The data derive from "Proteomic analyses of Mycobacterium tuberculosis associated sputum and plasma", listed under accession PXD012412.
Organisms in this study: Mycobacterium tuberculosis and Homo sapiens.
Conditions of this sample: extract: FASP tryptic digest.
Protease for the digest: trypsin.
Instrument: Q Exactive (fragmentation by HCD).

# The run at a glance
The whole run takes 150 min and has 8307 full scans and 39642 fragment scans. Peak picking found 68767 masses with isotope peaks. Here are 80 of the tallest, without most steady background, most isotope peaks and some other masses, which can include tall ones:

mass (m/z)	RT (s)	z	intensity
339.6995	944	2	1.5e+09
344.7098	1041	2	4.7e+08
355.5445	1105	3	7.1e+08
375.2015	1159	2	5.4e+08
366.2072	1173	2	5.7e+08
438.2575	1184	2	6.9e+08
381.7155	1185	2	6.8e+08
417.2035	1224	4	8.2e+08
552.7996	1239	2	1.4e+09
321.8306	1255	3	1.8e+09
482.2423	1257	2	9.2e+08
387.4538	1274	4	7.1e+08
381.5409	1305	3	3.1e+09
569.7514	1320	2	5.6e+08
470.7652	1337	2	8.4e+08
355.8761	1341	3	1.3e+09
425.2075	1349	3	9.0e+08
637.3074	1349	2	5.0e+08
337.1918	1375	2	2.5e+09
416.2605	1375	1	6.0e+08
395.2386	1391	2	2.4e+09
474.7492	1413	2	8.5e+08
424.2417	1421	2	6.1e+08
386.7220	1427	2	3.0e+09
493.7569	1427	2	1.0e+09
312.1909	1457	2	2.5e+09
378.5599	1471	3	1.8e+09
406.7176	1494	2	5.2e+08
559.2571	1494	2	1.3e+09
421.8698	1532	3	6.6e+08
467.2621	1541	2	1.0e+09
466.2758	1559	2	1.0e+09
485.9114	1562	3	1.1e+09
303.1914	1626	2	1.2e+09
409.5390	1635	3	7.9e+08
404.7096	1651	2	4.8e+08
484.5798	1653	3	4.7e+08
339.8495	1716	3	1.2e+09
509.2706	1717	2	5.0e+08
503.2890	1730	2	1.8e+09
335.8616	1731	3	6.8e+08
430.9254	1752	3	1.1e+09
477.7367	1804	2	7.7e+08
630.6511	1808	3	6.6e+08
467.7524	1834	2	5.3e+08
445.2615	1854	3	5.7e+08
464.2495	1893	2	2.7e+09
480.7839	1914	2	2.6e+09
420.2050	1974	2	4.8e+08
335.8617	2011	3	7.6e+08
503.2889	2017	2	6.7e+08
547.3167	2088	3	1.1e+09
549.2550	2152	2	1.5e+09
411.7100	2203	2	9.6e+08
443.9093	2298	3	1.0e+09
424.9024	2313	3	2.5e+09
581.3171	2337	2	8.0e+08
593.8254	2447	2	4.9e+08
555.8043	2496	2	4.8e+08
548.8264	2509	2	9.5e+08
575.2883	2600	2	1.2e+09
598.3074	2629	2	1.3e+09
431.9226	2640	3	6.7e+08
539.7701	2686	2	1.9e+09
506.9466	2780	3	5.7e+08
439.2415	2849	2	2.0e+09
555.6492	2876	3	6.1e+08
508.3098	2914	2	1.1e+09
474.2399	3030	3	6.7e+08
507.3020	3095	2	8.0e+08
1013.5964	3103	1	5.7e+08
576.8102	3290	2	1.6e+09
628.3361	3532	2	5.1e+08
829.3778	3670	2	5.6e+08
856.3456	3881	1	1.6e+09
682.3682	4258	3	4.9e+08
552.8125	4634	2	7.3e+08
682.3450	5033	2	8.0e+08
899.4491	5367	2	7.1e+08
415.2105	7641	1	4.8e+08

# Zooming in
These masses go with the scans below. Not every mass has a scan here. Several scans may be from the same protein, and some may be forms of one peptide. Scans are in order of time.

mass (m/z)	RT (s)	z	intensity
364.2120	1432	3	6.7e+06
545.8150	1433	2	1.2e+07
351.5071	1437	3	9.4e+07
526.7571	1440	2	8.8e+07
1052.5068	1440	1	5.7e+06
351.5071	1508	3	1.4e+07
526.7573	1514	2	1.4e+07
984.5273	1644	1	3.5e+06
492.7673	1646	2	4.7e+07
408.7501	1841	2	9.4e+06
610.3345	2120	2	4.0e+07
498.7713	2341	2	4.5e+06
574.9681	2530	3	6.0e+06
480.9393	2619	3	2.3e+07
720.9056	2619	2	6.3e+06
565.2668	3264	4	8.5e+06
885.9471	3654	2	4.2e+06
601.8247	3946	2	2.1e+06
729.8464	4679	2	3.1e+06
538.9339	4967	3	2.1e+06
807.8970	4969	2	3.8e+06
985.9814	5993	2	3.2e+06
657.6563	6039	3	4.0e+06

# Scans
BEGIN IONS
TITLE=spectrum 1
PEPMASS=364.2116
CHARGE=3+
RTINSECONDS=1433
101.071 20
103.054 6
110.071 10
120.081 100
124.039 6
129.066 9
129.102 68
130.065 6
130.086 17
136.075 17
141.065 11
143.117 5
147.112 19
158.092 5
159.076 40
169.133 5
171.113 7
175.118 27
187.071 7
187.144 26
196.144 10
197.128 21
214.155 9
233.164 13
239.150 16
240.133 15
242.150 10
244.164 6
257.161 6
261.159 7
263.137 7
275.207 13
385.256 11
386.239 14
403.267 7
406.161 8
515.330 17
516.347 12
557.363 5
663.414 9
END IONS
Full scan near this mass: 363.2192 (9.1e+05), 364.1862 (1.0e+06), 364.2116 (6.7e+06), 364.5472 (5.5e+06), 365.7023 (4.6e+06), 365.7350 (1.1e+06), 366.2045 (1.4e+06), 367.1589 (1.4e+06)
Suggested sequence: DAQIFIQKK
Confidence: 0.70
Other possibilities: DAQLFIQKK (0.30)
Mass alone cannot separate the I and L versions.
Peak labels for the first candidate: 101.07 immonium Q, 120.08 immonium F, 129.10 y1-18, 130.09 y1-17, 147.11 y1, 159.08 a2, 187.07 b2, 275.21 y2, 385.26 y3-18, 386.24 y3-17, 403.27 y3, 516.35 y4, 663.41 y5

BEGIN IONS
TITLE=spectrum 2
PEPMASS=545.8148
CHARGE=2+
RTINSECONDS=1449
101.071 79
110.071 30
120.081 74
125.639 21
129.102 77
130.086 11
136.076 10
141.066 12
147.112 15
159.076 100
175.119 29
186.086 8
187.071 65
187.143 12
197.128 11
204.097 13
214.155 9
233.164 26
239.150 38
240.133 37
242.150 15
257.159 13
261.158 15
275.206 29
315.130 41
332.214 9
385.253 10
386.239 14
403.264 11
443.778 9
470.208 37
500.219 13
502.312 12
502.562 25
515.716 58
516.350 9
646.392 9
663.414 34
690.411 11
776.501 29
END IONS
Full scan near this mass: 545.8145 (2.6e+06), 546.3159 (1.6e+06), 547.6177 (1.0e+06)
Suggested sequence: DAQIFIQKK
Confidence: 0.70
Other possibilities: DAQLFIQKK (0.30)
Mass alone cannot separate the I and L versions.
Peak labels for the first candidate: 101.07 immonium Q, 120.08 immonium F, 129.10 y1-18, 130.09 y1-17, 147.11 y1, 159.08 a2, 187.07 b2, 214.16 int QI-28, 233.16 int IF-28, 242.15 int QI, 257.16 int QK, 261.16 int IF, 275.21 y2, 315.13 b3, 332.21 y5^2, 385.25 y3-18, 386.24 y3-17, 403.26 y3, 516.35 y4, 646.39 y5-17, 663.41 y5, 776.50 y6

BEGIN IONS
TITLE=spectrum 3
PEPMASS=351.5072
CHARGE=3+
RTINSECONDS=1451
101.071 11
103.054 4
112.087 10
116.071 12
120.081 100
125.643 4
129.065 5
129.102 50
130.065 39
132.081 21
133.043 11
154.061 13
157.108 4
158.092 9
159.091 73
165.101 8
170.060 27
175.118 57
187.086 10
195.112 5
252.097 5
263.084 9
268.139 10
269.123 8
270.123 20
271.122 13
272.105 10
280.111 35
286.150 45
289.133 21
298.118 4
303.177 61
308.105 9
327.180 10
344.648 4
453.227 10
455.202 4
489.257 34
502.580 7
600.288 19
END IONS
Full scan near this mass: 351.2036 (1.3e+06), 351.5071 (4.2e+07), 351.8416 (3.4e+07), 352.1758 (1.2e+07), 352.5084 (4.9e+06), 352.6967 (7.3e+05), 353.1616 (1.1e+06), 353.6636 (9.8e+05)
Suggested sequence: KC[Carbamidomethyl]FQWQR
Confidence: 0.95
Peak labels: 101.07 immonium Q, 112.09 immonium R-17, 120.08 immonium F, 133.04 immonium C(cam), 157.11 y1-18, 158.09 y1-17, 159.09 immonium W, 175.12 y1, 271.12 b2-18, 272.11 b2-17, 280.11 int C[Carbamidomethyl]F-28, 286.15 y2-17, 289.13 b2, 303.18 y2, 308.11 int C[Carbamidomethyl]F, 489.26 y3, 600.29 y4-17

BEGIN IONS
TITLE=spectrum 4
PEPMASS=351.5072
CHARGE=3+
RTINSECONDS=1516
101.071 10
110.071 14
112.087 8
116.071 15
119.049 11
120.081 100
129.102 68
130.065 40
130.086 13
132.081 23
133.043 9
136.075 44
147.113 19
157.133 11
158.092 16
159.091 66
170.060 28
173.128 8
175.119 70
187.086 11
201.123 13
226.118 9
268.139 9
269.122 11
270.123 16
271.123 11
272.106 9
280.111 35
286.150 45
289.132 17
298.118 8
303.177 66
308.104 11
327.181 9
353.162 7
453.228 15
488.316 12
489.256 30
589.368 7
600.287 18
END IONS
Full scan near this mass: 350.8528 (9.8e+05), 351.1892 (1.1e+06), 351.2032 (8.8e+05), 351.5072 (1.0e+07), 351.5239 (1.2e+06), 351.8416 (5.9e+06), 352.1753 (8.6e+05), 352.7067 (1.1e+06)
The same precursor as scan 3. Shared peaks include that scan's b2, y1, y2 and y3.
Suggested sequence: KC[Carbamidomethyl]FQWQR
Confidence: 0.95
Peak labels: 101.07 immonium Q, 112.09 immonium R-17, 120.08 immonium F, 133.04 immonium C(cam), 158.09 y1-17, 159.09 immonium W, 175.12 y1, 271.12 b2-18, 272.11 b2-17, 280.11 int C[Carbamidomethyl]F-28, 286.15 y2-17, 289.13 b2, 303.18 y2, 308.10 int C[Carbamidomethyl]F, 489.26 y3, 600.29 y4-17

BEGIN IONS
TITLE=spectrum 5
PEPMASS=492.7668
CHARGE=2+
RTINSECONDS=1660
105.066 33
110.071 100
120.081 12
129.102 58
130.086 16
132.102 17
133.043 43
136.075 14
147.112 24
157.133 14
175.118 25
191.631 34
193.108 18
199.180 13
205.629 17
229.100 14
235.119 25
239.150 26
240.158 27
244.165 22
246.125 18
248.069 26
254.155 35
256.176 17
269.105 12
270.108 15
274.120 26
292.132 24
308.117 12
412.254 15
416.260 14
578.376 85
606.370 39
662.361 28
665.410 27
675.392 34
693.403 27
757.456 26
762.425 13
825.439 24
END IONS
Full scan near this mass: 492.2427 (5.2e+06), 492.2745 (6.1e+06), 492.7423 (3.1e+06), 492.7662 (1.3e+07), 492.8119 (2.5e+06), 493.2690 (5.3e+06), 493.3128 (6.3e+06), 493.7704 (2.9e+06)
Suggested sequence: VRGPPVSC[Carbamidomethyl]I
Confidence: 0.99
Peak labels: 132.10 y1, 133.04 immonium C(cam), 205.63 b4^2, 239.15 b2-17, 254.16 b5^2, 256.18 b2, 274.12 y2-18, 292.13 y2, 578.38 a6, 606.37 b6, 665.41 a7, 675.39 b7-18, 693.40 b7

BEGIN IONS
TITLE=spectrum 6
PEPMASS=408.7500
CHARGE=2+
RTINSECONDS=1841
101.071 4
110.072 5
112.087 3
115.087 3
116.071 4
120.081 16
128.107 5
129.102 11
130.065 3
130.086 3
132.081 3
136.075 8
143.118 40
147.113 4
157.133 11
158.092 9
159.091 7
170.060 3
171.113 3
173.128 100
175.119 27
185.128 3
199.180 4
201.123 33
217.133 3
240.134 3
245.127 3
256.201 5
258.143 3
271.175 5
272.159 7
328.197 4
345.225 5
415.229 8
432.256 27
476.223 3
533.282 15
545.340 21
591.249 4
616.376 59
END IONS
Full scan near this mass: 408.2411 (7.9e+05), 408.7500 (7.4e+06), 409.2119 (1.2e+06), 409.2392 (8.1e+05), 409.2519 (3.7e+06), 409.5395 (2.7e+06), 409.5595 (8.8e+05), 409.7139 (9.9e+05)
Suggested sequence: SLAISGLR
Confidence: 0.99
Peak labels: 112.09 immonium R-17, 143.12 int GL-28, 157.13 int LA-28, 158.09 y1-17, 171.11 int GL, 173.13 a2, 175.12 y1, 185.13 int LA, 201.12 b2, 240.13 int ISG-18, 258.14 int ISG, 271.18 y2-17, 272.16 b3, 328.20 y3-17, 345.23 y3, 415.23 y4-17, 432.26 y4, 545.34 y5, 616.38 y6

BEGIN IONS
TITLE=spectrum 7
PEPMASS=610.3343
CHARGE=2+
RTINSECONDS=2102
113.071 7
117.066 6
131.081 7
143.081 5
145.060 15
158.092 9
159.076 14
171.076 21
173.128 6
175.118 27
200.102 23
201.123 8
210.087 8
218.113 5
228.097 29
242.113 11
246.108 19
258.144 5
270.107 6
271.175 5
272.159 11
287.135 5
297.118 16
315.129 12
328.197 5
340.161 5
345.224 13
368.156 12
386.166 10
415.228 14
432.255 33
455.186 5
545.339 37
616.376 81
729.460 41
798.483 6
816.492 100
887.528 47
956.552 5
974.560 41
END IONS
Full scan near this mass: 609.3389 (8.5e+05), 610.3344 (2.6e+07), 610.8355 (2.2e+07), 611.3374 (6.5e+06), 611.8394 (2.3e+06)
Against scan 6, the neutral mass is about 403.17 Da heavier. Shared peaks include that scan's y1, y3, y4, y5 and y6.
Suggested sequence: SGTSASLAISGLR
Confidence: 0.99
Peak labels: 117.07 a2, 131.08 int GT-28, 145.06 b2, 158.09 y1-17, 159.08 int GT, 173.13 int SL-28, 175.12 y1, 201.12 int SL, 218.11 a3, 228.10 b3-18, 246.11 b3, 258.14 int ISG, 271.18 y2-17, 272.16 int ASL, 315.13 b4-18, 328.20 y3-17, 345.22 y3, 386.17 b5-18, 415.23 y4-17, 432.26 y4, 545.34 y5, 616.38 y6, 729.46 y7, 798.48 y8-18, 816.49 y8, 887.53 y9, 956.55 y10-18, 974.56 y10

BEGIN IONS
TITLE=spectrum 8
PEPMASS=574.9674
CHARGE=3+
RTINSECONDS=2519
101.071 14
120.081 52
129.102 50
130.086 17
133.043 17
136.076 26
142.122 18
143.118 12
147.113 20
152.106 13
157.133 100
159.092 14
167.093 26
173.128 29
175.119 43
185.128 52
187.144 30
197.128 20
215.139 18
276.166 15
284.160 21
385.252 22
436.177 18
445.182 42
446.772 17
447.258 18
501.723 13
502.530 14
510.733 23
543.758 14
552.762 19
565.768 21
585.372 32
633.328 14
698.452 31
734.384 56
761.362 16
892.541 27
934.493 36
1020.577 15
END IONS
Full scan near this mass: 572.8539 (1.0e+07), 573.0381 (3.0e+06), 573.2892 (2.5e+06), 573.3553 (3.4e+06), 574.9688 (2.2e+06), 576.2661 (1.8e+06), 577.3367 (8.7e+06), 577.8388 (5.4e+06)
Suggested sequence: ALASEC[Carbamidomethyl]AQH[Carbamidomethyl]LSLPLR
Confidence: 0.90
Peak labels: 101.07 immonium Q, 133.04 immonium C(cam), 157.13 a2, 175.12 y1, 185.13 b2, 385.25 y3, 446.77 y7^2, 585.37 y5, 698.45 y6, 734.38 y12^2, 892.54 y7, 1020.58 y8

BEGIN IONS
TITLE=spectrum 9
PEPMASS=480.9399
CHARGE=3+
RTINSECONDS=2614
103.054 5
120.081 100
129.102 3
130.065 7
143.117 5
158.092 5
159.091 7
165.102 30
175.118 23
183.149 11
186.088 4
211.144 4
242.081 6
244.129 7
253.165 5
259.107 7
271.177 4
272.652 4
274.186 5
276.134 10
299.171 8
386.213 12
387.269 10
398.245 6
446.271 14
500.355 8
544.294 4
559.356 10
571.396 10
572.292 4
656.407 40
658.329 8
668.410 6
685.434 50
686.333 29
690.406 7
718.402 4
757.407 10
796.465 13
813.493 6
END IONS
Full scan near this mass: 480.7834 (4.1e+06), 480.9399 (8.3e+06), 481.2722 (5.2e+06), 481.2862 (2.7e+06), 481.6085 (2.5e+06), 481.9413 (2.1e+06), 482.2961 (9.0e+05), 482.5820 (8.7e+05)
Suggested sequence: RTAGWNVPIGTLR
Confidence: 0.99
Peak labels: 158.09 y1-17, 159.09 immonium W, 165.10 b3^2, 175.12 y1, 271.18 y2-17, 386.21 b4, 446.27 y4, 544.29 a5, 559.36 y5, 572.29 b5, 656.41 y6, 686.33 b6

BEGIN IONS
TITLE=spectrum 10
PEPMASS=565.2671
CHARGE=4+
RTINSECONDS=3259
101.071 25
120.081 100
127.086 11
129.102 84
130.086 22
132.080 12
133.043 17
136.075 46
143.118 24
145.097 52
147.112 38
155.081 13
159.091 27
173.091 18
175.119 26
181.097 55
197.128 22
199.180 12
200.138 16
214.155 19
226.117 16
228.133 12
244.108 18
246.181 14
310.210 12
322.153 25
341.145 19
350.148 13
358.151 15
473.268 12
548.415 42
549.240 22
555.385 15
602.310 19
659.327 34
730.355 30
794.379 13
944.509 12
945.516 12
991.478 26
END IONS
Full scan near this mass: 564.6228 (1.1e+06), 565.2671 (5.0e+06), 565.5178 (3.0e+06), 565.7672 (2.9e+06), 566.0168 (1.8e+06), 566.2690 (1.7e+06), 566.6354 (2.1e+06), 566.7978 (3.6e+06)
Suggested sequence: FFSASC[Carbamidomethyl]VPGADKGQFPNLC[Carbamidomethyl]R
Confidence: 0.60
Other possibilities: another sequence or form (0.40)
Peak labels: 101.07 immonium Q, 120.08 immonium F, 133.04 immonium C(cam), 175.12 y1, 226.12 int PGA, 341.15 int PGAD, 659.33 y5, 730.36 y13^2, 991.48 y8

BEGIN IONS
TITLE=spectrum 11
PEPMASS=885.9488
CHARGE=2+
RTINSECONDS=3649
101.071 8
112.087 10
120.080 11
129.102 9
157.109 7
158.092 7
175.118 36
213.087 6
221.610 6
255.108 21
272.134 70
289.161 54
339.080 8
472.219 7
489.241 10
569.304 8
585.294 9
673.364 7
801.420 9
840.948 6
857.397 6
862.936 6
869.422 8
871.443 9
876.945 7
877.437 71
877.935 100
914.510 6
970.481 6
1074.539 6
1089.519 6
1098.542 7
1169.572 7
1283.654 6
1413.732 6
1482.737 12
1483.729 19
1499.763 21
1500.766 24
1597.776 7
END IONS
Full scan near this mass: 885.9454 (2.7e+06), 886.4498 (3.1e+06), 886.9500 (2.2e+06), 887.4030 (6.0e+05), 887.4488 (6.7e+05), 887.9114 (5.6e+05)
Suggested sequence: RDSPIQC[Carbamidomethyl]IQAIAENR
Confidence: 0.99
Peak labels: 101.07 immonium Q, 112.09 immonium R-17, 157.11 y1-18, 158.09 y1-17, 175.12 y1, 255.11 b2-17, 272.13 b2, 289.16 y2, 472.22 y4-17, 489.24 y4, 569.30 b5, 585.29 b10^2, 673.36 y6, 801.42 y7, 857.40 b7, 876.95 precursor-18^2, 877.44 precursor-17^2, 877.94 precursor-17^2 iso1, 914.51 y8, 970.48 b8, 1074.54 y9, 1098.54 b9, 1169.57 b10, 1482.74 b13, 1483.73 b13 iso1, 1499.76 y13, 1500.77 y13 iso1, 1597.78 y14-17

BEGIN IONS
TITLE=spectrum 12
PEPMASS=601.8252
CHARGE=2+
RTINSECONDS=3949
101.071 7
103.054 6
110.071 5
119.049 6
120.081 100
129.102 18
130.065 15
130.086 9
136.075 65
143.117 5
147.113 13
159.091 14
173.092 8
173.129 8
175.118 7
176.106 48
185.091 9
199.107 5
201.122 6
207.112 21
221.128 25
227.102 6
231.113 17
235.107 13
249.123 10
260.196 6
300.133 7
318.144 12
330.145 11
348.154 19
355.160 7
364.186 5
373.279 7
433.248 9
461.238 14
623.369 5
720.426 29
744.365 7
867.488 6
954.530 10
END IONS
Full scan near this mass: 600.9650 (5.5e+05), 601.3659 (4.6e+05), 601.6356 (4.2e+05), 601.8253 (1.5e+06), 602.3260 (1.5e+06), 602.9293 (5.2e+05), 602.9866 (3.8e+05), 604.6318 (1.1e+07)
Suggested sequence: FTSFPSYLLK
Confidence: 0.99
Peak labels: 120.08 immonium F, 129.10 y1-18, 130.09 y1-17, 136.08 immonium Y, 147.11 y1, 185.09 int PS, 207.11 int SF-28, 221.13 a2, 231.11 b2-18, 235.11 int SF, 249.12 b2, 260.20 y2, 318.14 b3-18, 330.15 int PSY-18, 348.15 int PSY, 364.19 int SYL, 373.28 y3, 461.24 int PSYL, 623.37 y5, 720.43 y6, 867.49 y7, 954.53 y8

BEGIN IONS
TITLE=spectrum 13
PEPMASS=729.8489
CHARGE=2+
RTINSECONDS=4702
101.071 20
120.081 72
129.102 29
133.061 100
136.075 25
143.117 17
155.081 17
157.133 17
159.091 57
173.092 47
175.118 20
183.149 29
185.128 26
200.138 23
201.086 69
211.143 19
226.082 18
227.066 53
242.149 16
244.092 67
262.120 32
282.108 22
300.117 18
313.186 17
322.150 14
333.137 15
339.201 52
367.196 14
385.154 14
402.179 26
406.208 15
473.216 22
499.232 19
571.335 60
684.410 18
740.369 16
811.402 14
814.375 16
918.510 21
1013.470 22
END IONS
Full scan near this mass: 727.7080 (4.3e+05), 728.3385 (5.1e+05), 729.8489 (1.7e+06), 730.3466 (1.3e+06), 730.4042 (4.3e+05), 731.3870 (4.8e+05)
Suggested sequence: DSPIQC[Carbamidomethyl]IQAIAEN
Confidence: 0.75
Other possibilities: another sequence or form (0.25)
Peak labels: 101.07 immonium Q, 133.06 y1, 244.09 y2-18, 282.11 b3-18, 300.12 b3, 313.19 int IQA, 333.14 y3, 339.20 int PIQ, 402.18 int IQC[Carbamidomethyl], 473.22 int C[Carbamidomethyl]IQA, 499.23 int PIQC[Carbamidomethyl], 814.38 b7, 1013.47 b9

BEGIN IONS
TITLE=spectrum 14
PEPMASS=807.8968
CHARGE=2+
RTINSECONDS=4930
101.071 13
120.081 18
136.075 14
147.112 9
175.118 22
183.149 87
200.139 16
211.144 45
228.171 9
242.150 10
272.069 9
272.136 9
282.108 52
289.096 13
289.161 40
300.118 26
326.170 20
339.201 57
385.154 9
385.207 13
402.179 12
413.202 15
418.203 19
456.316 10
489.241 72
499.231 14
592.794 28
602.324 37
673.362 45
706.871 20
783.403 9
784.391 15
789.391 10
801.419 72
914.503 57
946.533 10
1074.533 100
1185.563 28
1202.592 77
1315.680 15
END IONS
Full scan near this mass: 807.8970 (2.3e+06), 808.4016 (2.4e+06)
Against scan 11, this peptide measures about 156.10 Da lighter. Recurring here: scan 11's y1, y2, y4, y6, y7, y8 and y9. Moved by the same mass: that scan's b5 to 413.20 (b4 here).
Suggested sequence: DSPIQC[Carbamidomethyl]IQAIAENR
Confidence: 0.99
Peak labels: 101.07 immonium Q, 175.12 y1, 183.15 int PI-28, 211.14 int PI, 242.15 int IQ, 272.14 y2-17, 282.11 b3-18, 289.10 int QC[Carbamidomethyl], 289.16 y2, 300.12 b3, 339.20 int PIQ, 385.21 a4, 402.18 int IQC[Carbamidomethyl], 413.20 b4, 418.20 y3, 489.24 y4, 499.23 int PIQC[Carbamidomethyl], 592.79 y10-18^2, 602.32 y5, 673.36 y6, 706.87 y12^2, 783.40 y7-18, 784.39 y7-17, 801.42 y7, 914.50 y8, 1074.53 y9, 1185.56 y10-17, 1202.59 y10, 1315.68 y11

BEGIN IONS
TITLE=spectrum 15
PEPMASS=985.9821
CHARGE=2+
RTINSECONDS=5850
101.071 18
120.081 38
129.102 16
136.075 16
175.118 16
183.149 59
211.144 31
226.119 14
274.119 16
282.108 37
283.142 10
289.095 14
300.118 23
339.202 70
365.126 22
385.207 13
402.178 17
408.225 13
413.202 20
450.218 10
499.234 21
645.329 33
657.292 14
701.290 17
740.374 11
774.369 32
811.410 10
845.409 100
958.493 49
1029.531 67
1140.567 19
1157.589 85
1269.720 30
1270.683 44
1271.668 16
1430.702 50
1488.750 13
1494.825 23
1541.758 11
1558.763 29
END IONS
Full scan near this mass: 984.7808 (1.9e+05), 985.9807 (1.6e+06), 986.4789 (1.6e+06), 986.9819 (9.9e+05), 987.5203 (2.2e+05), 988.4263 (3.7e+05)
Relative to scan 14, this peptide measures about 356.17 Da heavier. Recurring here: that scan's b3 and b4. Moved by the same mass: that scan's y2 to 645.33 (y6 here), y3 to 774.37 (y7 here), y4 to 845.41 (y8 here), y5 to 958.49 (y9 here), y6 to 1029.53 (y10 here).
Suggested sequence: DSPIQC[Carbamidomethyl]IQAIAENRADAV
Confidence: 0.99
Peak labels: 101.07 immonium Q, 183.15 int PI-28, 211.14 int PI, 282.11 b3-18, 289.10 int QC[Carbamidomethyl], 300.12 b3, 339.20 int PIQ, 385.21 a4, 402.18 int IQC[Carbamidomethyl], 413.20 b4, 499.23 int PIQC[Carbamidomethyl], 645.33 y6, 701.29 b6, 740.37 int PIQC[Carbamidomethyl]IQ, 774.37 y7, 845.41 y8, 958.49 y9, 1029.53 y10, 1140.57 y11-17, 1157.59 y11, 1270.68 y12, 1430.70 y13, 1558.76 y14

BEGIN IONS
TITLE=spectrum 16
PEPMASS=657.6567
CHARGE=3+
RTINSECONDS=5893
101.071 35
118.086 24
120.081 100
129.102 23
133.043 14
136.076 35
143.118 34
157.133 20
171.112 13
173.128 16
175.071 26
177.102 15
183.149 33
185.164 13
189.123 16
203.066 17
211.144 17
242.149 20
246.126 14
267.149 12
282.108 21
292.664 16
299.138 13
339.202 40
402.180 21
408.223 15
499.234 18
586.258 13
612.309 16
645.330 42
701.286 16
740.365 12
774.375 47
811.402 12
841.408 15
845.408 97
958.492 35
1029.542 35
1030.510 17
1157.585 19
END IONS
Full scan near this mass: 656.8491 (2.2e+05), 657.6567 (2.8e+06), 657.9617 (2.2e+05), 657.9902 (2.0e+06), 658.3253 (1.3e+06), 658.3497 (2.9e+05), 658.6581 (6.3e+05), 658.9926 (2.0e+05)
The same neutral mass as scan 15, at another charge. Recurring here: scan 15's b6, y6, y7, y8, y9 and y11.
Suggested sequence: DSPIQC[Carbamidomethyl]IQAIAENRADAV
Confidence: 0.99
Peak labels: 101.07 immonium Q, 118.09 y1, 133.04 immonium C(cam), 171.11 y2-18, 175.07 a2, 189.12 y2, 203.07 b2, 282.11 b3-18, 339.20 int PIQ, 402.18 int IQC[Carbamidomethyl], 499.23 int PIQC[Carbamidomethyl], 645.33 y6, 701.29 b6, 774.38 y7, 845.41 y8, 958.49 y9, 1157.59 y11

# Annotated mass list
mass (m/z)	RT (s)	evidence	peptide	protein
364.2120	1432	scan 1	DAQIFIQKK (I or L uncertain)	CAT
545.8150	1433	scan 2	DAQIFIQKK (I or L uncertain)	CAT
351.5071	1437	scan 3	KC[Carbamidomethyl]FQWQR	LTF
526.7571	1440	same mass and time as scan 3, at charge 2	KC[Carbamidomethyl]FQWQR	LTF
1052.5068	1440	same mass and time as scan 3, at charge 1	KC[Carbamidomethyl]FQWQR	LTF
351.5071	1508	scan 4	KC[Carbamidomethyl]FQWQR	LTF
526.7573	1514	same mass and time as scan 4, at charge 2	KC[Carbamidomethyl]FQWQR	LTF
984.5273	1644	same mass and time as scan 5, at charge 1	VRGPPVSC[Carbamidomethyl]I	LTF
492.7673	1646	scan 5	VRGPPVSC[Carbamidomethyl]I	LTF
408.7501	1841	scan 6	SLAISGLR	IGLV1-47
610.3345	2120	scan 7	SGTSASLAISGLR	IGLV1-47
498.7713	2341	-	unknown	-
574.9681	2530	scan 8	ALASEC[Carbamidomethyl]AQH[Carbamidomethyl]LSLPLR	PGLYRP1
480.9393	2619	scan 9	RTAGWNVPIGTLR	LTF
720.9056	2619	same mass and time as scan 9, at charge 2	RTAGWNVPIGTLR	LTF
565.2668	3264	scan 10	FFSASC[Carbamidomethyl]VPGADKGQFPNLC[Carbamidomethyl]R (uncertain)	LTF, if the peptide is right
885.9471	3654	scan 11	RDSPIQC[Carbamidomethyl]IQAIAENR	LTF
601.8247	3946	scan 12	FTSFPSYLLK	LRRK2
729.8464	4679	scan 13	DSPIQC[Carbamidomethyl]IQAIAEN (uncertain)	LTF, if the peptide is right
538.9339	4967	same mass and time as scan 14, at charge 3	DSPIQC[Carbamidomethyl]IQAIAENR	LTF
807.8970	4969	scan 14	DSPIQC[Carbamidomethyl]IQAIAENR	LTF
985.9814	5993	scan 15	DSPIQC[Carbamidomethyl]IQAIAENRADAV	LTF
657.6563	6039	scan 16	DSPIQC[Carbamidomethyl]IQAIAENRADAV	LTF

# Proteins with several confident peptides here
- Scans 3, 4, 5, 9, 11, 14, 15 and 16: 6 peptides of Lactotransferrin (LTF, P02788). These scans cover residues 37-43, 48-56, 58-76 and 140-152 of its 710 residues. Scans 10 and 13 may belong here too.
- Scans 6 and 7: 2 peptides of Immunoglobulin lambda variable 1-47 (IGLV1-47, P01700). These scans cover residues 87-99 of its 117 residues.